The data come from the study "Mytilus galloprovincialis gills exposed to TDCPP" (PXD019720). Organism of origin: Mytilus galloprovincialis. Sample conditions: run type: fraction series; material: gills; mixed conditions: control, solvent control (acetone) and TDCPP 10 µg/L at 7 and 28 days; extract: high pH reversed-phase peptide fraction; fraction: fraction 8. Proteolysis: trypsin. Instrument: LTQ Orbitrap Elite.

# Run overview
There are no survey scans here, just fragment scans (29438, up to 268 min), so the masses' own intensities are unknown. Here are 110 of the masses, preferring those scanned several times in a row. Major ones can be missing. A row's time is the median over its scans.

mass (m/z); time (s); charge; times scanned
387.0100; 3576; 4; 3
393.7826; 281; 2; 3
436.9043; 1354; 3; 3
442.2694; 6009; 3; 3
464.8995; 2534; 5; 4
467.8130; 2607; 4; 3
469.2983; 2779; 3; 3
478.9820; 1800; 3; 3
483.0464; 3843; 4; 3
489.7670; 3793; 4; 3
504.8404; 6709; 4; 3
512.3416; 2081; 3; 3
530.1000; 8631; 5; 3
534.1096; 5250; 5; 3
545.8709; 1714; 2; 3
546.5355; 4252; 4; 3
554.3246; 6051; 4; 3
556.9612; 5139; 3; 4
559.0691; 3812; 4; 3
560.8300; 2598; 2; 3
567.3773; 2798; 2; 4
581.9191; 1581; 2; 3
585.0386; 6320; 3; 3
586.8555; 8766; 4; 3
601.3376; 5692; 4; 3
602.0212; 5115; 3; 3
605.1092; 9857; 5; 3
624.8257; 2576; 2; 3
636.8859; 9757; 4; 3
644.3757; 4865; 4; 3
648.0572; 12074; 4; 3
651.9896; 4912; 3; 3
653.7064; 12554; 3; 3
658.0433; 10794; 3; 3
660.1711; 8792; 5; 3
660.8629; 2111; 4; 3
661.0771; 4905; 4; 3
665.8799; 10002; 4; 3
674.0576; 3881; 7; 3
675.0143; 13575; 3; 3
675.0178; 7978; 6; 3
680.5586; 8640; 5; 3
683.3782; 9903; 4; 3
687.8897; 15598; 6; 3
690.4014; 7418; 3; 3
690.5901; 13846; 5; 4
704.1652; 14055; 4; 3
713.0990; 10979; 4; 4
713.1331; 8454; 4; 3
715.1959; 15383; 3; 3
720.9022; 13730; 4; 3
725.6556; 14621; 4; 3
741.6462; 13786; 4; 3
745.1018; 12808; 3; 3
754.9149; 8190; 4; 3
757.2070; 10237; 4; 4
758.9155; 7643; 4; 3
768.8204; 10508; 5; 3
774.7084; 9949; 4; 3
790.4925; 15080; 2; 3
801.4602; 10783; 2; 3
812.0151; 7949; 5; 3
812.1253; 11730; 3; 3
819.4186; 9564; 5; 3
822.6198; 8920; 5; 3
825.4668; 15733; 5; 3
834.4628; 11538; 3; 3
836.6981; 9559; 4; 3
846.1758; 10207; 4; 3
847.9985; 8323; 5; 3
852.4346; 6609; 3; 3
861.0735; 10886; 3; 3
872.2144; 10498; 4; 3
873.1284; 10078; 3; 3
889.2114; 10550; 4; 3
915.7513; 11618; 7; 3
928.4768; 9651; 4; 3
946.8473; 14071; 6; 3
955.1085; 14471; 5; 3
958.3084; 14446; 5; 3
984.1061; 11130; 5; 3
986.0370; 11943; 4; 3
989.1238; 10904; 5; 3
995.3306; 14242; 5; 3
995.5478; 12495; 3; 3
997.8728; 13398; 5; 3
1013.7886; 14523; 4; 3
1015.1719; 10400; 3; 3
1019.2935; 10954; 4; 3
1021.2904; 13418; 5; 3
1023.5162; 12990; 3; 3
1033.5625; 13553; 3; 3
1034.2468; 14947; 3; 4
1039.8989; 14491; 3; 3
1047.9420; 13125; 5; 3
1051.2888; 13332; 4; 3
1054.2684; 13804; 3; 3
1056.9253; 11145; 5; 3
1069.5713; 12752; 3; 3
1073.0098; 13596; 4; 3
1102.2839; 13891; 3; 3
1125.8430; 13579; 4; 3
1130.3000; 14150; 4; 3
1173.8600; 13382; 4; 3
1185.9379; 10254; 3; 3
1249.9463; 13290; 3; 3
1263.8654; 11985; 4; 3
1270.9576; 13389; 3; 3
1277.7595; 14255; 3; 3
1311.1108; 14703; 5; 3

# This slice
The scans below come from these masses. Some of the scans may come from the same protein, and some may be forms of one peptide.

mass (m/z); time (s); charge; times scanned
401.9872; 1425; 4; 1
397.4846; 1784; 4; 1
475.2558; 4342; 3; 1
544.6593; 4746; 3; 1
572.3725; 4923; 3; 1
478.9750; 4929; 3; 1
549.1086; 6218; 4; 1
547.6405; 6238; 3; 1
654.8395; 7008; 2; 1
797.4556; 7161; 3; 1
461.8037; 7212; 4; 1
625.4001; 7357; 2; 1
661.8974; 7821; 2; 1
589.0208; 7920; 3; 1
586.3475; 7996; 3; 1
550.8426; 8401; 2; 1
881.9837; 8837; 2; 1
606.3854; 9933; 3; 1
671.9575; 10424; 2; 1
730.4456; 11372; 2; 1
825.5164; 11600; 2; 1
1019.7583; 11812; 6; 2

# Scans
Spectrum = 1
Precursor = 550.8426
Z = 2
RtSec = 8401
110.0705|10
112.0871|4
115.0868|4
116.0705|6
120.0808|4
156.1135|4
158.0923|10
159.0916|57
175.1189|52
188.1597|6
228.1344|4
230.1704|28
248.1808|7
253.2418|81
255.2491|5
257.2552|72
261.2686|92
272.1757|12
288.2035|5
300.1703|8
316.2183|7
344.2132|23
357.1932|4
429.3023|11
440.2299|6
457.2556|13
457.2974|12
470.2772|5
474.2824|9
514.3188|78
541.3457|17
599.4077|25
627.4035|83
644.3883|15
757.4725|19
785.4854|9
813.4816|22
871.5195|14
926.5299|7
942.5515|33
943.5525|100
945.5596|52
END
Explained peaks: 175.1189 y1 | 288.2035 y2 | 474.2824 y3 | 644.3883 y5 | 757.4725 y6 | 344.2132 b1 | 457.2974 b2 | 514.3188 b3 | 627.4035 b4 | 813.4816 b5 | 158.0923 y1-NH3 | 457.2556 y3-NH3 | 316.2183 a1 | 429.3023 a2 | 599.4077 a4 | 785.4854 a5 | 272.1757 internal IW-CO | 300.1703 internal IW | 357.1932 internal GIW | 470.2772 internal IGIW | 112.0871 R-NH3 immonium | 159.0916 W immonium | 230.1704 cleaved tag
Assignment: [+229.1629]-NIGIWLR
Confidence: confident, 99%
From: 60S ribosomal protein L18a (MGAL_10B061238, A0A8B6F3Z0)

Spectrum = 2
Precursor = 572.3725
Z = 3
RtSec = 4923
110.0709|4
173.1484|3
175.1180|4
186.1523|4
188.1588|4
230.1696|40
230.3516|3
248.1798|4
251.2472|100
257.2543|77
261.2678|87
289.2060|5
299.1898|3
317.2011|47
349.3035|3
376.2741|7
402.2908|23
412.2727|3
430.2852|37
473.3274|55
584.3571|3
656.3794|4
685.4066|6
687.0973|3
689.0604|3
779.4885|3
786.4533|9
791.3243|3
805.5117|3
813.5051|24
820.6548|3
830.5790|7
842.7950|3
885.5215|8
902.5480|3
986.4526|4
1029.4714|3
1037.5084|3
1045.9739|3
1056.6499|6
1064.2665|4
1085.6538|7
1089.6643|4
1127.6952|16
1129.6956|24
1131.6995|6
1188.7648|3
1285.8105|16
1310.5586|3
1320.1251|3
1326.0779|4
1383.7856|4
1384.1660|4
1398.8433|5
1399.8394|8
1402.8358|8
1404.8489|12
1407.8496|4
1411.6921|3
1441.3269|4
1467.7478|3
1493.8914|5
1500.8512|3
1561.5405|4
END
Explained peaks: 376.2741 y1 | 473.3274 y2 | 830.5790 y3 | 1188.7648 y7 | 1285.8105 y8 | 317.2011 b1 | 430.2852 b2 | 584.3571 b4 | 685.4066 b5 | 786.4533 b6 | 885.5215 b7 | 412.2727 b2-H2O | 289.2060 a1 | 402.2908 a2 | 813.5051 internal PGTTVK[+229.1629] | 230.1696 cleaved tag
Assignment: [+229.1629]-SIPGTTVK[+229.1629]PK[+229.1629]
Confidence: confident, 99%
From: Calcyclin-binding protein (MGAL_10B089095, A0A8B6CEY4)

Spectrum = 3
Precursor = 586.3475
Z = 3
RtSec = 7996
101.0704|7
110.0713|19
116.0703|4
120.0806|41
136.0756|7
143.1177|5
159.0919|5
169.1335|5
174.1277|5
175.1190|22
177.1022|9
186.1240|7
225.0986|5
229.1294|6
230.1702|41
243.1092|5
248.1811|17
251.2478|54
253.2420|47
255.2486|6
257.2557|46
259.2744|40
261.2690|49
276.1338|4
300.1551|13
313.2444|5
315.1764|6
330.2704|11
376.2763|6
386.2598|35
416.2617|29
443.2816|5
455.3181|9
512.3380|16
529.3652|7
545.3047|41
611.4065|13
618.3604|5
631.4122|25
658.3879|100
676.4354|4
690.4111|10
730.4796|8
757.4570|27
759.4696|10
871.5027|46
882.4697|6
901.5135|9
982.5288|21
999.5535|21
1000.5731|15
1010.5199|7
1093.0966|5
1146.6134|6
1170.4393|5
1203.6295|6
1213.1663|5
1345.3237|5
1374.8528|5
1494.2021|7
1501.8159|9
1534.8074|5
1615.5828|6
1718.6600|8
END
Explained peaks: 175.1190 y1 | 416.2617 y4 | 545.3047 y5 | 658.3879 y6 | 757.4570 y7 | 871.5027 y8 | 999.5535 y9 | 1146.6134 y10 | 611.4065 b4 | 1000.5731 b7 | 229.1294 y2-NH3 | 982.5288 y9-NH3 | 169.1335 a2 | 300.1551 internal LEG | 512.3380 internal PK[+229.1629]G | 690.4111 internal K[+229.1629]GFQ | 901.5135 internal PK[+229.1629]GFQN | 101.0704 Q immonium | 120.0806 F immonium | 230.1702 cleaved tag
Assignment: VPK[+229.1629]GFQNVLEGLAR
Confidence: confident, 99%
From: Peroxin-19 (MGAL_10B046529, A0A8B6H8H9)

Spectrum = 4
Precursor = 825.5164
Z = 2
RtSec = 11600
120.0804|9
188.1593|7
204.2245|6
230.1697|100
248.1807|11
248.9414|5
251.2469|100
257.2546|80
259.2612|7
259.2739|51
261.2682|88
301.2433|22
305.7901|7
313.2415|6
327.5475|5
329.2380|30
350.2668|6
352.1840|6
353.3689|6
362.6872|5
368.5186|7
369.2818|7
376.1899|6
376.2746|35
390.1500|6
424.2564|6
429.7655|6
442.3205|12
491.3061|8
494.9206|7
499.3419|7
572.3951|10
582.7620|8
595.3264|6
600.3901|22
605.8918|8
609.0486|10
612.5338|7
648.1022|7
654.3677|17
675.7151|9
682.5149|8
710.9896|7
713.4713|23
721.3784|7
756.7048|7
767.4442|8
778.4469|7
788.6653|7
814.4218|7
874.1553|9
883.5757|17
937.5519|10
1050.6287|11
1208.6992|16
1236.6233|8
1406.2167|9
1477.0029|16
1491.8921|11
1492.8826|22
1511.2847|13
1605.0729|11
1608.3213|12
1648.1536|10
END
Explained peaks: 376.2746 y1 | 491.3061 y2 | 654.3677 y3 | 767.4442 y4 | 937.5519 y6 | 1050.6287 y7 | 1208.6992 y9 | 329.2380 b1 | 442.3205 b2 | 499.3419 b3 | 600.3901 b4 | 713.4713 b5 | 883.5757 b7 | 301.2433 a1 | 572.3951 a4 | 230.1697 cleaved tag
Assignment: [+229.1629]-VIGTLLGIYDK[+229.1629]
Confidence: confident, 99%
From: Deubiquitinating enzyme eIF3f (MGAL_10B045916, A0A8B6BFM6)

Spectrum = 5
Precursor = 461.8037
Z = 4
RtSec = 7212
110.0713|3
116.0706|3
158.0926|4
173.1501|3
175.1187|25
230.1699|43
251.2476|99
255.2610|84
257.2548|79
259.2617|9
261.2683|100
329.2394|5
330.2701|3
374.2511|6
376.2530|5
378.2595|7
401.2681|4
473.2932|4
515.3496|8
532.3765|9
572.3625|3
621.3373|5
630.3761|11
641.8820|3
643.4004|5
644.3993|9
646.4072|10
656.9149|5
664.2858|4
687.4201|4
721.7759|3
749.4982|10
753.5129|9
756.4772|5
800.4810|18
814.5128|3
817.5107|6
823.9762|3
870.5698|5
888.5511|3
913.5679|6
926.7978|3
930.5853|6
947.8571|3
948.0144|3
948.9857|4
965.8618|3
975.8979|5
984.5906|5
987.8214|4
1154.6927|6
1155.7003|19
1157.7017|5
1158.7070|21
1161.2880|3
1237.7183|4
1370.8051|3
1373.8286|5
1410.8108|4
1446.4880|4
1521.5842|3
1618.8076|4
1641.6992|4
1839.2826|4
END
Explained peaks: 175.1187 y1 | 532.3765 y2 | 817.5107 y5 | 930.5853 y6 | 1158.7070 y8 | 329.2394 b1 | 401.2681 b3²⁺ | 656.9149 b8²⁺ | 158.0926 y1-NH3 | 515.3496 y2-NH3 | 630.3761 y3-NH3 | 800.4810 y5-NH3 | 913.5679 y6-NH3 | 230.1699 cleaved tag
Assignment: [+229.1629]-VK[+229.1629]DLLGLDK[+229.1629]R
Confidence: confident, 99%
From: Calcyclin-binding protein (MGAL_10B089095, A0A8B6CEY4)

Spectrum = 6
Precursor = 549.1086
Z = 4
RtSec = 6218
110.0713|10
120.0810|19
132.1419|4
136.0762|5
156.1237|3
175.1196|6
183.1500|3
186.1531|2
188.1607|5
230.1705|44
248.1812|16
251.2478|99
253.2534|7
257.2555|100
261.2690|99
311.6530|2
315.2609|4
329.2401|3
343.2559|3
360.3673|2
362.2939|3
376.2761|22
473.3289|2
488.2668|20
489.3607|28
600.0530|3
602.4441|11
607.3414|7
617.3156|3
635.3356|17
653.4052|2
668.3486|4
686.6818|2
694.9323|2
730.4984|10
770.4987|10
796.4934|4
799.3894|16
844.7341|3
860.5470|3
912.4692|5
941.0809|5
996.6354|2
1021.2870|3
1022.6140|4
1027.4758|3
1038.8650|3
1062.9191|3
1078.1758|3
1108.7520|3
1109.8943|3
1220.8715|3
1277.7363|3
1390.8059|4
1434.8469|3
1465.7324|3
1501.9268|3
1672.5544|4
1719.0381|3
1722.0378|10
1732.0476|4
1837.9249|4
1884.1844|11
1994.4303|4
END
Explained peaks: 376.2761 y1 | 489.3607 y2 | 602.4441 y3 | 730.4984 y4 | 1022.6140 y6 | 343.2559 b1 | 796.4934 b7²⁺ | 315.2609 a1 | 136.0762 Y immonium | 230.1705 cleaved tag
Assignment: [+229.1629]-LK[+229.1629]NK[+229.1629]YEQIIK[+229.1629]
Confidence: fairly confident, 90%
From: Myosin heavy chain (MGAL_10B062845, A0A8B6EPW8)

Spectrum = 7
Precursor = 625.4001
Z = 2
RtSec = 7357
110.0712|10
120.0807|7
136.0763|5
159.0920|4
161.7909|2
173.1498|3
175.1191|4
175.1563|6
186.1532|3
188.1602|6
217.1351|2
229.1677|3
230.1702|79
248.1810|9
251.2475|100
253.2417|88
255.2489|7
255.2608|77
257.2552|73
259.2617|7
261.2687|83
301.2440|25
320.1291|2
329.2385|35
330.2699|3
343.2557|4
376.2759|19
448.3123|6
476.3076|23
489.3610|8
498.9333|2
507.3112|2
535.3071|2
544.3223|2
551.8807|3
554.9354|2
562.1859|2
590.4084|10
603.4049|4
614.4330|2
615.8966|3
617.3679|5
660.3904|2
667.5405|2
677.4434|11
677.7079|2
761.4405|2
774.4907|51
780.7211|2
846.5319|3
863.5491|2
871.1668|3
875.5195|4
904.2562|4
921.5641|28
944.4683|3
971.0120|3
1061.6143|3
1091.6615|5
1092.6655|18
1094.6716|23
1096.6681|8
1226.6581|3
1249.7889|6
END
Explained peaks: 376.2759 y1 | 489.3610 y2 | 590.4084 y3 | 677.4434 y4 | 774.4907 y5 | 921.5641 y6 | 329.2385 b1 | 476.3076 b2 | 660.3904 b4 | 761.4405 b5 | 301.2440 a1 | 448.3123 a2 | 1249.7889 parent | 120.0807 F immonium | 230.1702 cleaved tag
Assignment: [+229.1629]-VFPSTLK[+229.1629]
Confidence: confident, 98%
From: DSBA-like thioredoxin domain-containing protein (MGAL_10B016823, A0A8B6EI07)

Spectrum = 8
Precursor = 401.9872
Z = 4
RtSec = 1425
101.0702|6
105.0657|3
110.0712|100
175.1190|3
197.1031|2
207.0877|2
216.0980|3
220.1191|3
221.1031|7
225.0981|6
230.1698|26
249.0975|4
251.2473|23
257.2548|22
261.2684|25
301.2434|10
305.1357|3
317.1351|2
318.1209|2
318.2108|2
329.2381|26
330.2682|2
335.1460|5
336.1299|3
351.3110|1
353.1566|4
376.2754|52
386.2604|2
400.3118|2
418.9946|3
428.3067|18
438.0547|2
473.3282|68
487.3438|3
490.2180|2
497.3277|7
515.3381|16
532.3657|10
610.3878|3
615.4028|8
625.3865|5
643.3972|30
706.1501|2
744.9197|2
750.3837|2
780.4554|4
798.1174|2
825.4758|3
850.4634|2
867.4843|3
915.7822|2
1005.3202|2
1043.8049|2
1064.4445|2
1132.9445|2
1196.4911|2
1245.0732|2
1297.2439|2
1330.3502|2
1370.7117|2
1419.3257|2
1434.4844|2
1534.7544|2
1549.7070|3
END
Explained peaks: 376.2754 y1 | 473.3282 y2 | 610.3878 y3 | 825.4758 y5 | 329.2381 b1 | 428.3067 b2 | 515.3381 b3 | 643.3972 b4 | 780.4554 b5 | 867.4843 b6 | 497.3277 b3-H2O | 625.3865 b4-H2O | 850.4634 b6-NH3 | 301.2434 a1 | 400.3118 a2 | 487.3438 a3 | 615.4028 a4 | 197.1031 internal HS-CO | 207.0877 internal HS-H2O | 216.0980 internal SQ | 225.0981 internal HS | 335.1460 internal SQH-H2O | 353.1566 internal SQH | 490.2180 internal HSQH | 101.0702 Q immonium | 110.0712 H immonium | 230.1698 cleaved tag
Assignment: [+229.1629]-VVSQHSQHPK[+229.1629]
Confidence: confident, 99%
From: Myosin heavy chain (MGAL_10B062845, A0A8B6EPW8)

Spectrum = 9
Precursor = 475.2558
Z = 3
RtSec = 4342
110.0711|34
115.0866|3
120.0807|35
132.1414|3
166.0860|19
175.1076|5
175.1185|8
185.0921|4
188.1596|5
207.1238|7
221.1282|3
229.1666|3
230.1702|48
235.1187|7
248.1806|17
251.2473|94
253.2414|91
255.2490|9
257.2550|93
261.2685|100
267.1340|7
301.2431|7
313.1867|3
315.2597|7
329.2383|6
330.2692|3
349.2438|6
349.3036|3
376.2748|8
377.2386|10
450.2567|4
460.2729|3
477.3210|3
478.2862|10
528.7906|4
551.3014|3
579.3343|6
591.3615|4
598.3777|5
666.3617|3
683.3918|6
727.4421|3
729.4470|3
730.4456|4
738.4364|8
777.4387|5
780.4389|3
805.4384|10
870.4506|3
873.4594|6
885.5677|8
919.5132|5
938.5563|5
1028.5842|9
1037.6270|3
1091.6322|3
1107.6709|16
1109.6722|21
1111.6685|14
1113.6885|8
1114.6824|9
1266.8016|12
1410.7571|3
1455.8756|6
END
Explained peaks: 166.0860 y1 | 267.1340 y2 | 377.2386 b1 | 478.2862 b2 | 579.3343 b3 | 666.3617 b4 | 919.5132 b6 | 528.7906 b7²⁺ | 460.2729 b2-H2O | 805.4384 b5-NH3 | 349.2438 a1 | 110.0711 H immonium | 120.0807 F immonium | 230.1702 cleaved tag
Assignment: [+229.1629]-FTTSRPHTTF
Confidence: confident, 99%
From: 60S ribosomal protein L18a (MGAL_10B061238, A0A8B6F3Z0)

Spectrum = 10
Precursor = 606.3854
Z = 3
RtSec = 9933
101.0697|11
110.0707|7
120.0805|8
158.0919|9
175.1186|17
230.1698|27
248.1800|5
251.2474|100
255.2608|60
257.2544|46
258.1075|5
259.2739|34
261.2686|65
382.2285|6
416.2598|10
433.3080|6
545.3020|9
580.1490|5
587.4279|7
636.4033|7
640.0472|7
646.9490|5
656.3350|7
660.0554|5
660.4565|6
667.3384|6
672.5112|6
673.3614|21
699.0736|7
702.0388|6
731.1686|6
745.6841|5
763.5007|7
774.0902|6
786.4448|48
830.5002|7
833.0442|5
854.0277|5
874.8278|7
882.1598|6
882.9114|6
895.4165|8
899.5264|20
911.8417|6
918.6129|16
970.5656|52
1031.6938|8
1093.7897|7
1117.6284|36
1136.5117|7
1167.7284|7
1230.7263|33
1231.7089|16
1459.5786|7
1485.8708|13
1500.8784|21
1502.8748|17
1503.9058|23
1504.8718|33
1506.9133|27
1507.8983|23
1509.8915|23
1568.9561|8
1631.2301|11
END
Explained peaks: 175.1186 y1 | 416.2598 y3 | 545.3020 y4 | 673.3614 y5 | 786.4448 y6 | 899.5264 y7 | 970.5656 y8 | 1117.6284 y9 | 1230.7263 y10 | 587.4279 b1 | 918.6129 b4 | 1031.6938 b5 | 158.0919 y1-NH3 | 656.3350 y5-NH3 | 672.5112 a2 | 101.0697 Q immonium | 120.0805 F immonium | 230.1698 cleaved tag
Assignment: [+229.1629]-K[+229.1629]LFAIIQEQLR
Confidence: confident, 99%
From: EF-hand domain-containing family member C2 (MGAL_10B086786, A0A8B6FB46)

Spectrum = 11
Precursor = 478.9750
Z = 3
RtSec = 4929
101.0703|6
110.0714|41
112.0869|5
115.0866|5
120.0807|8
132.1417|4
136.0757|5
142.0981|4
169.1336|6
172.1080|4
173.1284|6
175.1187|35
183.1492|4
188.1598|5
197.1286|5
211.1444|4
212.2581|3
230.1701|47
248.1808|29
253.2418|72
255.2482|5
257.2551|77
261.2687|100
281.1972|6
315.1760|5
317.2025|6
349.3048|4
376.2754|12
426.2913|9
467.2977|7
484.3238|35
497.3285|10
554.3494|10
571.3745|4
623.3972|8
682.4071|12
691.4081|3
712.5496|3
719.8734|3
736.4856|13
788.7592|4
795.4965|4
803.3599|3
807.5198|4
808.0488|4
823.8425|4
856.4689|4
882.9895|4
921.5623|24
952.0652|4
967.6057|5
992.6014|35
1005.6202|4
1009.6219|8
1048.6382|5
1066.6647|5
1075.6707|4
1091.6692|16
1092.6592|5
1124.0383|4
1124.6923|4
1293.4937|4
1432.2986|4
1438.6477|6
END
Explained peaks: 175.1187 y1 | 484.3238 y4 | 1009.6219 y9 | 426.2913 b2 | 497.3285 b3 | 554.3494 b4 | 682.4071 b5 | 795.4965 b6 | 1048.6382 b8 | 467.2977 y4-NH3 | 623.3972 y5-NH3 | 736.4856 y6-NH3 | 921.5623 y8-NH3 | 992.6014 y9-NH3 | 1091.6692 y10-NH3 | 101.0703 Q immonium | 112.0869 R-NH3 immonium | 230.1701 cleaved tag
Assignment: [+229.1629]-PVAGQLRPIVR
Confidence: confident, 99%
From: 60S ribosomal protein L13 (MGAL_10B004683, A0A8B6C827)

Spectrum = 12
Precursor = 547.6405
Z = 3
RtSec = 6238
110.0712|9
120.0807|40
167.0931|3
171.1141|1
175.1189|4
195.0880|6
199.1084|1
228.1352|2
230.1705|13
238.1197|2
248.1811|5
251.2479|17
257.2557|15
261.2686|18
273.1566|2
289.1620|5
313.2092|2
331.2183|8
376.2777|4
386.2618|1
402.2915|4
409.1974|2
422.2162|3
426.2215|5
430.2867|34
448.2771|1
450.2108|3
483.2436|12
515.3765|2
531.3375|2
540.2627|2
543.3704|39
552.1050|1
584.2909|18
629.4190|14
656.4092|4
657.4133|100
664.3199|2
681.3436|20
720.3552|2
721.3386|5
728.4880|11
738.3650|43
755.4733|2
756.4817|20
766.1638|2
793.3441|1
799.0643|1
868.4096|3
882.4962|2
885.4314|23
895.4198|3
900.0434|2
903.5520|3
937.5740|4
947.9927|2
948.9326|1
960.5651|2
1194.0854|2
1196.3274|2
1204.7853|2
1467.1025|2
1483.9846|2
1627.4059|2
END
Explained peaks: 175.1189 y1 | 289.1620 y3 | 426.2215 y4 | 483.2436 y5 | 584.2909 y6 | 681.3436 y7 | 738.3650 y8 | 885.4314 y9 | 331.2183 b1 | 430.2867 b2 | 543.3704 b3 | 657.4133 b4 | 756.4817 b5 | 903.5520 b6 | 960.5651 b7 | 409.1974 y4-NH3 | 664.3199 y7-NH3 | 720.3552 y8-H2O | 721.3386 y8-NH3 | 868.4096 y9-NH3 | 402.2915 a2 | 515.3765 a3 | 629.4190 a4 | 728.4880 a5 | 167.0931 internal GH-CO | 171.1141 internal PT-CO | 195.0880 internal GH | 199.1084 internal PT | 228.1352 internal LN | 450.2108 internal PTGHG | 110.0712 H immonium | 120.0807 F immonium | 230.1705 cleaved tag
Assignment: [+229.1629]-TVLNVFGPTGHGGR
Confidence: confident, 99%
From: EF-hand domain-containing family member C2 (MGAL_10B086786, A0A8B6FB46)

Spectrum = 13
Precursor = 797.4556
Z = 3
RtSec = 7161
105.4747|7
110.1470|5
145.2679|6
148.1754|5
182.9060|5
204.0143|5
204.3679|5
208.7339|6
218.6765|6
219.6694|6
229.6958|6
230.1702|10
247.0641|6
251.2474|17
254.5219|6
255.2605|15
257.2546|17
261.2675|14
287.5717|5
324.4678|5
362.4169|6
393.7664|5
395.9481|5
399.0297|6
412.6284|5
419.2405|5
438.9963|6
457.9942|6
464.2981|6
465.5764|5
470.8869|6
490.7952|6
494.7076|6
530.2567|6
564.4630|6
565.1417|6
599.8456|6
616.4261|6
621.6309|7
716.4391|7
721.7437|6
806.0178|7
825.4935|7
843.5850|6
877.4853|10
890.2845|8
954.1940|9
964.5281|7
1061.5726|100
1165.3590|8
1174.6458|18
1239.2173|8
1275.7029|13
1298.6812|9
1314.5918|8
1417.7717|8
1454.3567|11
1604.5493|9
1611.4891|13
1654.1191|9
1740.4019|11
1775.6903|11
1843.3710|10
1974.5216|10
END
Explained peaks: 877.4853 y7 | 964.5281 y8 | 1061.5726 y9 | 1174.6458 y10 | 1275.7029 y11 | 599.8456 b7-H2O²⁺ | 230.1702 cleaved tag
Assignment: [+229.1629]-K[+229.1629]SNAQQTLPSIVQQYAR
Confidence: fairly confident, 90%
From: Mitochondria-eating protein C-terminal domain-containing protein (MGAL_10B052415, A0A8B6DQT5)

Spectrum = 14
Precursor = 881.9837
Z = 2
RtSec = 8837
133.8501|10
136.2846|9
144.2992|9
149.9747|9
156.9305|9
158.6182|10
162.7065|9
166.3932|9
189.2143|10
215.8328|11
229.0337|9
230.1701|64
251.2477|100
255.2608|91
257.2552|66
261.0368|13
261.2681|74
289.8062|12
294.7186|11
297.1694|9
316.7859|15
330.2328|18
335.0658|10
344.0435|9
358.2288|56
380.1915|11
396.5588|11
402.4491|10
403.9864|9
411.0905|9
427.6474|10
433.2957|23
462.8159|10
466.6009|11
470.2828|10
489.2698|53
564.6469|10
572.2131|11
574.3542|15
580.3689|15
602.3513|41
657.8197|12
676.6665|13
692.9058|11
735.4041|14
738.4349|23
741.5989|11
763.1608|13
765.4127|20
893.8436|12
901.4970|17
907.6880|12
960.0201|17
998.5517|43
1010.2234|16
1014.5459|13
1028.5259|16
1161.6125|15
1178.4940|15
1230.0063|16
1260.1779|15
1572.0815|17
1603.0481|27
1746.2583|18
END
Explained peaks: 433.2957 y2 | 580.3689 y3 | 738.4349 y5 | 901.4970 y6 | 998.5517 y7 | 1161.6125 y8 | 358.2288 b1 | 489.2698 b2 | 602.3513 b3 | 765.4127 b4 | 330.2328 a1 | 574.3542 a3 | 230.1701 cleaved tag
Assignment: [+229.1629]-QMIYPYTGFGK[+229.1629]
Confidence: confident, 99%
From: Uncharacterized protein (MGAL_10B001469, A0A8B6CUP8)

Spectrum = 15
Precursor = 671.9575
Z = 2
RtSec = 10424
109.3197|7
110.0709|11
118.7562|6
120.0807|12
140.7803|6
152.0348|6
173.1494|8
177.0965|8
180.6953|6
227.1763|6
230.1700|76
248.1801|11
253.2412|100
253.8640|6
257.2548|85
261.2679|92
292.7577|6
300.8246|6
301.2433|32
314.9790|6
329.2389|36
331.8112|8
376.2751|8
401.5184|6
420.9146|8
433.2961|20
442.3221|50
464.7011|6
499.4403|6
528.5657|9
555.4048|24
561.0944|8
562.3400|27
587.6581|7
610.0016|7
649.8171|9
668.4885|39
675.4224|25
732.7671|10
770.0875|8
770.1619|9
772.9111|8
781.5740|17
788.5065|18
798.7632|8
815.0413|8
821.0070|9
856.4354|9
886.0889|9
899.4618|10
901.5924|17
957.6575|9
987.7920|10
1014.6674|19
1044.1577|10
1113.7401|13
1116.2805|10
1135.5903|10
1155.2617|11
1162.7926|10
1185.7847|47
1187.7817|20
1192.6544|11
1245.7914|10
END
Explained peaks: 376.2751 y1 | 433.2961 y2 | 562.3400 y3 | 675.4224 y4 | 788.5065 y5 | 901.5924 y6 | 1014.6674 y7 | 329.2389 b1 | 442.3221 b2 | 555.4048 b3 | 668.4885 b4 | 781.5740 b5 | 301.2433 a1 | 230.1700 cleaved tag
Assignment: [+229.1629]-VLLLIEGK[+229.1629]
Confidence: confident, 99%
From: 3'(2'),5'-bisphosphate nucleotidase 1 (MGAL_10B044150, A0A8B6HIA5)

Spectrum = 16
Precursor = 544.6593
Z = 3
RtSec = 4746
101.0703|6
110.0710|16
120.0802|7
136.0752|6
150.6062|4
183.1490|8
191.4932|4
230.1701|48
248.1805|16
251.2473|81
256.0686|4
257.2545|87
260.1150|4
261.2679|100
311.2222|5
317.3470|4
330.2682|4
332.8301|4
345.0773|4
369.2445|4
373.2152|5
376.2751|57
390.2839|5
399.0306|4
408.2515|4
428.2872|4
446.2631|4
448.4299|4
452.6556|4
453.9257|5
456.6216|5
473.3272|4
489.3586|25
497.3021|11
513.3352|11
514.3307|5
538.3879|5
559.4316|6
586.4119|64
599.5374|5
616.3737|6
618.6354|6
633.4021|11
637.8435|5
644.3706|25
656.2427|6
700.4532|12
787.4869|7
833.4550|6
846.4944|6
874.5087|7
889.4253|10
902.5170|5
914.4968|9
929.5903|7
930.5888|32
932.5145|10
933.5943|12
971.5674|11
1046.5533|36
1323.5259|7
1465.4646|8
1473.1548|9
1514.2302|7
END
Explained peaks: 376.2751 y1 | 489.3586 y2 | 586.4119 y3 | 700.4532 y4 | 787.4869 y5 | 971.5674 y7 | 514.3307 b2 | 932.5145 b6 | 1046.5533 b7 | 497.3021 b2-NH3 | 644.3706 b3-NH3 | 914.4968 b6-H2O | 633.4021 a3 | 101.0703 Q immonium | 120.0802 F immonium | 230.1701 cleaved tag
Assignment: [+229.1629]-RQFPSSNPLK[+229.1629]
Confidence: confident, 99%
From: PDZ GRASP-type domain-containing protein (MGAL_10B008365, A0A8B6BRR1)

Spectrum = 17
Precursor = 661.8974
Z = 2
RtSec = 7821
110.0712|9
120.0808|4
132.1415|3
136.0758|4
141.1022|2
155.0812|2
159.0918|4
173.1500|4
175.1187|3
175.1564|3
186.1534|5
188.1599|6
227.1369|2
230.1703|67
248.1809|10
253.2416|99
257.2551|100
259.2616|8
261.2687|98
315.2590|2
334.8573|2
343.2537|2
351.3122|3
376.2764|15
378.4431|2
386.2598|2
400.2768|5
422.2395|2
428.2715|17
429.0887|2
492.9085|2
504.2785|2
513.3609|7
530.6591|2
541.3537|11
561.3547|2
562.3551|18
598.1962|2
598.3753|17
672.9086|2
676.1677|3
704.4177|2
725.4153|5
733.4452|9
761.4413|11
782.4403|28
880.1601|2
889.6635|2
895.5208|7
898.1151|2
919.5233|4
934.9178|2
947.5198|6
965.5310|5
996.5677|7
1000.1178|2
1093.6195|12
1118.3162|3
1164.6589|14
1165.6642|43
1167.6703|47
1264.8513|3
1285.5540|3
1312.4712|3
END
Explained peaks: 376.2764 y1 | 562.3551 y2 | 725.4153 y3 | 782.4403 y4 | 895.5208 y5 | 996.5677 y6 | 428.2715 b2 | 541.3537 b3 | 598.3753 b4 | 761.4413 b5 | 947.5198 b6 | 400.2768 a2 | 513.3609 a3 | 733.4452 a5 | 919.5233 a6 | 136.0758 Y immonium | 159.0918 W immonium | 230.1703 cleaved tag
Assignment: [+229.1629]-PTLGYWK[+229.1629]
Confidence: confident, 99%
From: glutathione transferase (MGAL_10B052408, A0A8B6CC47)

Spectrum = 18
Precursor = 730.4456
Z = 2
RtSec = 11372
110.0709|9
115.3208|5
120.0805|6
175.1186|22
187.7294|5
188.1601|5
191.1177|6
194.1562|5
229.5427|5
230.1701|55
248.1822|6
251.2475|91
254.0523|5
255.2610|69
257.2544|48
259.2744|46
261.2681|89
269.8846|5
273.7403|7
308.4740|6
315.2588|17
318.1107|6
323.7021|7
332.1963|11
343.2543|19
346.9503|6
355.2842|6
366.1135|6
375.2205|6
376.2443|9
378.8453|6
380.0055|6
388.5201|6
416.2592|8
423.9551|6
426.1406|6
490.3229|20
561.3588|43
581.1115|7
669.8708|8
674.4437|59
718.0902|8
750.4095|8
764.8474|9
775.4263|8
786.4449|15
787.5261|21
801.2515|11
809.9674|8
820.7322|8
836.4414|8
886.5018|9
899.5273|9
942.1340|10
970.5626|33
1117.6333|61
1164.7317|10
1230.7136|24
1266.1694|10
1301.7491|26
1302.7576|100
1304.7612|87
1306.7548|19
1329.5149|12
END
Relative to scan 10, this peptide measures about 357.26 Da lighter. Shared peaks include scan 10's y1, y3, y6, y7, y8 and y9. Moved by the same mass: that scan's b4 to 561.3588 (b3 here), b5 to 674.4437 (b4 here).
Explained peaks: 175.1186 y1 | 416.2592 y3 | 786.4449 y6 | 899.5273 y7 | 970.5626 y8 | 1117.6333 y9 | 343.2543 b1 | 490.3229 b2 | 561.3588 b3 | 674.4437 b4 | 787.5261 b5 | 315.2588 a1 | 332.1963 internal FAI | 120.0805 F immonium | 230.1701 cleaved tag
Assignment: [+229.1629]-LFAIIQEQLR
Confidence: confident, 99%
From: EF-hand domain-containing family member C2 (MGAL_10B086786, A0A8B6FB46)

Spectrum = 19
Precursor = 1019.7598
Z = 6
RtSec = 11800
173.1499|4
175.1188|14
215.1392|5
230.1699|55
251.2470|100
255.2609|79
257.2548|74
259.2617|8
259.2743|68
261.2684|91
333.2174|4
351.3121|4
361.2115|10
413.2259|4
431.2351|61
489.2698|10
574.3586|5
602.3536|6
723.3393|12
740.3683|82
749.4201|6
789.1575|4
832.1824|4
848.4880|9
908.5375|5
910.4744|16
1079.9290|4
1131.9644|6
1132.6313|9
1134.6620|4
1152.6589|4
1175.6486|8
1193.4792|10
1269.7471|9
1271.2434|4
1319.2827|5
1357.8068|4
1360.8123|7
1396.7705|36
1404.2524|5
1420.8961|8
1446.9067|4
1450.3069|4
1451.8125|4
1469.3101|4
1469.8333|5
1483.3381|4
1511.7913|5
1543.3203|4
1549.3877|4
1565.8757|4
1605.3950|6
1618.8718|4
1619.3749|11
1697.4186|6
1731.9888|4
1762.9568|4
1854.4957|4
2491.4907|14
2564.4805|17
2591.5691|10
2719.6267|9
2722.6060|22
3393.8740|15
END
Explained peaks: nothing assigned
Assignment: no confident match

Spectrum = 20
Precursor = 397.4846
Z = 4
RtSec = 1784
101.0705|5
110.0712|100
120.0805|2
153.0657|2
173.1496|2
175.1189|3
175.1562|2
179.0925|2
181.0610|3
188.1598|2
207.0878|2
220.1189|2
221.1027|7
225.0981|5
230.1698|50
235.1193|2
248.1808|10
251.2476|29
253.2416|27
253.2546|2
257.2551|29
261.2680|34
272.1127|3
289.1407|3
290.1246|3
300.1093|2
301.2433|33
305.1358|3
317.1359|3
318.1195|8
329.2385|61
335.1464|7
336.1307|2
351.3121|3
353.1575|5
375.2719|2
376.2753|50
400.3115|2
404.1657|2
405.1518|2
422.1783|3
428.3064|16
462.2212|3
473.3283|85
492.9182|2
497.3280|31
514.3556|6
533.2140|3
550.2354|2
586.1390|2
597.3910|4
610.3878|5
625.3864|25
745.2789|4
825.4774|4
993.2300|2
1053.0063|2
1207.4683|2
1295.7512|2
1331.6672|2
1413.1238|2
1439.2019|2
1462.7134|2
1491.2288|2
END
Against scan 8, this peptide measures about 18.01 Da lighter. The peaks in common include that scan's b1, b2, y1, y2, y3 and y5. Moved by the same mass: scan 8's b3 to 497.3280, b4 to 625.3864.
Explained peaks: 376.2753 y1 | 473.3283 y2 | 610.3878 y3 | 825.4774 y5 | 329.2385 b1 | 428.3064 b2 | 497.3280 b3 | 625.3864 b4 | 301.2433 a1 | 400.3115 a2 | 597.3910 a4 | 207.0878 internal HS-H2O | 225.0981 internal HS | 235.1193 internal HP | 317.1359 internal S[-18.0106]QH-H2O | 335.1464 internal S[-18.0106]QH | 353.1575 internal QHS | 422.1783 internal S[-18.0106]QHS | 101.0705 Q immonium | 110.0712 H immonium | 230.1698 cleaved tag
Assignment: [+229.1629]-VVS[-18.0106]QHSQHPK[+229.1629]
Confidence: fairly confident, 90%
From: Myosin heavy chain (MGAL_10B062845, A0A8B6EPW8)

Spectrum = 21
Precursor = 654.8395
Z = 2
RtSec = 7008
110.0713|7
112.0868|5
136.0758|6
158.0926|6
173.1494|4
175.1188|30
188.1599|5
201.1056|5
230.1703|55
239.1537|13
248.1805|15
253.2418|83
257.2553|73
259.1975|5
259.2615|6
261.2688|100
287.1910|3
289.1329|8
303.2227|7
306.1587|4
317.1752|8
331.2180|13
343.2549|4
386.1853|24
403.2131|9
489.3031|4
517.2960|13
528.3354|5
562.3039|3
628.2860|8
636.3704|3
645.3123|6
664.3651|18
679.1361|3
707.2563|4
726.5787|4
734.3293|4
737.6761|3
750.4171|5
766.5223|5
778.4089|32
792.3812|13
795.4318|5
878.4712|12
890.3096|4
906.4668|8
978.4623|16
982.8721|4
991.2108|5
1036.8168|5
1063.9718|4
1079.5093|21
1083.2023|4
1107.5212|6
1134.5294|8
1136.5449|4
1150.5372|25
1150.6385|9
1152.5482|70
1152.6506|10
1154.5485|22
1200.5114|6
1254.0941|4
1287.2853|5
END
Explained peaks: 175.1188 y1 | 306.1587 y2 | 403.2131 y3 | 645.3123 y5 | 792.3812 y6 | 978.4623 y7 | 331.2180 b1 | 517.2960 b2 | 664.3651 b3 | 778.4089 b4 | 906.4668 b5 | 158.0926 y1-NH3 | 289.1329 y2-NH3 | 386.1853 y3-NH3 | 628.2860 y5-NH3 | 303.2227 a1 | 489.3031 a2 | 636.3704 a3 | 750.4171 a4 | 878.4712 a5 | 112.0868 R-NH3 immonium | 230.1703 cleaved tag
Assignment: [+229.1629]-TWFNQPMR
Confidence: confident, 99%
From: 60S ribosomal protein L13 (MGAL_10B004683, A0A8B6C827)

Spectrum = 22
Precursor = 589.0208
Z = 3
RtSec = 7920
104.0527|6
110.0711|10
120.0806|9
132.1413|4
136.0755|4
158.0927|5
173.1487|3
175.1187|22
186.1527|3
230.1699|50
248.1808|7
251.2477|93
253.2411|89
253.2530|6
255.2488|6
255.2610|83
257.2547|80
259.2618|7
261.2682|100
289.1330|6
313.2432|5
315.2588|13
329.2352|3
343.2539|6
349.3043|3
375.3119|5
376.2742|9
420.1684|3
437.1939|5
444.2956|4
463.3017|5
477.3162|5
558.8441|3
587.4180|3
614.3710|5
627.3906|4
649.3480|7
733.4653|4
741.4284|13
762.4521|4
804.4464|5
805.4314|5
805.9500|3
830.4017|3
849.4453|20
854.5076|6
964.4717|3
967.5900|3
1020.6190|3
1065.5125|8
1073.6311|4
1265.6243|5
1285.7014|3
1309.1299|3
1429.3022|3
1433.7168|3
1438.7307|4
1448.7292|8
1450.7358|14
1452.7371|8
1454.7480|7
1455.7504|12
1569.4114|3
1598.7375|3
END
Explained peaks: 175.1187 y1 | 437.1939 y3 | 649.3480 y5 | 964.4717 y8 | 343.2539 b1 | 558.8441 b6²⁺ | 158.0927 y1-NH3 | 289.1330 y2-NH3 | 420.1684 y3-NH3 | 315.2588 a1 | 104.0527 M immonium | 230.1699 cleaved tag
Assignment: [+229.1629]-IK[+229.1629]TDTVLVMMR
Confidence: fairly confident, 90%
From: Calcyclin-binding protein (MGAL_10B089095, A0A8B6CEY4)

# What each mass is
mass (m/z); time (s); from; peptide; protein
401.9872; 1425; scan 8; [+229.1629]-VVSQHSQHPK[+229.1629]; Myosin heavy chain (A0A8B6EPW8)
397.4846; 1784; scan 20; [+229.1629]-VVS[-18.0106]QHSQHPK[+229.1629]; Myosin heavy chain (A0A8B6EPW8)
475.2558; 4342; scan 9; [+229.1629]-FTTSRPHTTF; 60S ribosomal protein L18a (A0A8B6F3Z0)
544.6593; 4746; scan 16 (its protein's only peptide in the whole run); [+229.1629]-RQFPSSNPLK[+229.1629]; PDZ GRASP-type domain-containing protein (A0A8B6BRR1) (rests on one peptide)
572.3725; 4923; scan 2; [+229.1629]-SIPGTTVK[+229.1629]PK[+229.1629]; Calcyclin-binding protein (A0A8B6CEY4)
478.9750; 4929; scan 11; [+229.1629]-PVAGQLRPIVR; 60S ribosomal protein L13 (A0A8B6C827)
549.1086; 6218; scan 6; [+229.1629]-LK[+229.1629]NK[+229.1629]YEQIIK[+229.1629]; Myosin heavy chain (A0A8B6EPW8)
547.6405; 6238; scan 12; [+229.1629]-TVLNVFGPTGHGGR; EF-hand domain-containing family member C2 (A0A8B6FB46)
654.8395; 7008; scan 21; [+229.1629]-TWFNQPMR; 60S ribosomal protein L13 (A0A8B6C827)
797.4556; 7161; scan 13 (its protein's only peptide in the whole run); [+229.1629]-K[+229.1629]SNAQQTLPSIVQQYAR; Mitochondria-eating protein C-terminal domain-containing protein (A0A8B6DQT5) (rests on one peptide)
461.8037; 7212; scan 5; [+229.1629]-VK[+229.1629]DLLGLDK[+229.1629]R; Calcyclin-binding protein (A0A8B6CEY4)
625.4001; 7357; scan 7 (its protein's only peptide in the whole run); [+229.1629]-VFPSTLK[+229.1629]; DSBA-like thioredoxin domain-containing protein (A0A8B6EI07) (rests on one peptide)
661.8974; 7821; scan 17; [+229.1629]-PTLGYWK[+229.1629]; glutathione transferase (A0A8B6CC47)
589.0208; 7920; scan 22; [+229.1629]-IK[+229.1629]TDTVLVMMR; Calcyclin-binding protein (A0A8B6CEY4)
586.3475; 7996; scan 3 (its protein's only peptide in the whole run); VPK[+229.1629]GFQNVLEGLAR; Peroxin-19 (A0A8B6H8H9) (rests on one peptide)
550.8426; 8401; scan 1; [+229.1629]-NIGIWLR; 60S ribosomal protein L18a (A0A8B6F3Z0)
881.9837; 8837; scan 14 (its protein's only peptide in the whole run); [+229.1629]-QMIYPYTGFGK[+229.1629]; Uncharacterized protein (A0A8B6CUP8) (rests on one peptide)
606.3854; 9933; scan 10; [+229.1629]-K[+229.1629]LFAIIQEQLR; EF-hand domain-containing family member C2 (A0A8B6FB46)
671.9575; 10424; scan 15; [+229.1629]-VLLLIEGK[+229.1629]; 3'(2'),5'-bisphosphate nucleotidase 1 (A0A8B6HIA5)
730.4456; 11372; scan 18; [+229.1629]-LFAIIQEQLR; EF-hand domain-containing family member C2 (A0A8B6FB46)
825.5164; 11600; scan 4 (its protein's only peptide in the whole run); [+229.1629]-VIGTLLGIYDK[+229.1629]; Deubiquitinating enzyme eIF3f (A0A8B6BFM6) (rests on one peptide)
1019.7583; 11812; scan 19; unknown; -

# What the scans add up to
- Scans 1 and 9: 2 peptides of 60S ribosomal protein L18a (MGAL_10B061238, A0A8B6F3Z0). These scans cover residues 77-83 and 167-176 of its 176 residues.
- Scans 2, 5 and 22: 3 peptides of Calcyclin-binding protein (MGAL_10B089095, A0A8B6CEY4). These scans cover residues 27-36, 57-66 and 144-154 of its 224 residues.
- Scans 6, 8 and 20: 2 peptides of Myosin heavy chain (MGAL_10B062845, A0A8B6EPW8). These scans cover residues 83-92 and 553-562 of its 1489 residues.
- Scans 10, 12 and 18: 3 peptides of EF-hand domain-containing family member C2 (MGAL_10B086786, A0A8B6FB46). These scans cover residues 313-326 and 628-638 of its 757 residues.
- Scans 11 and 21: 2 peptides of 60S ribosomal protein L13 (MGAL_10B004683, A0A8B6C827). These scans cover residues 24-31 and 50-60 of its 212 residues.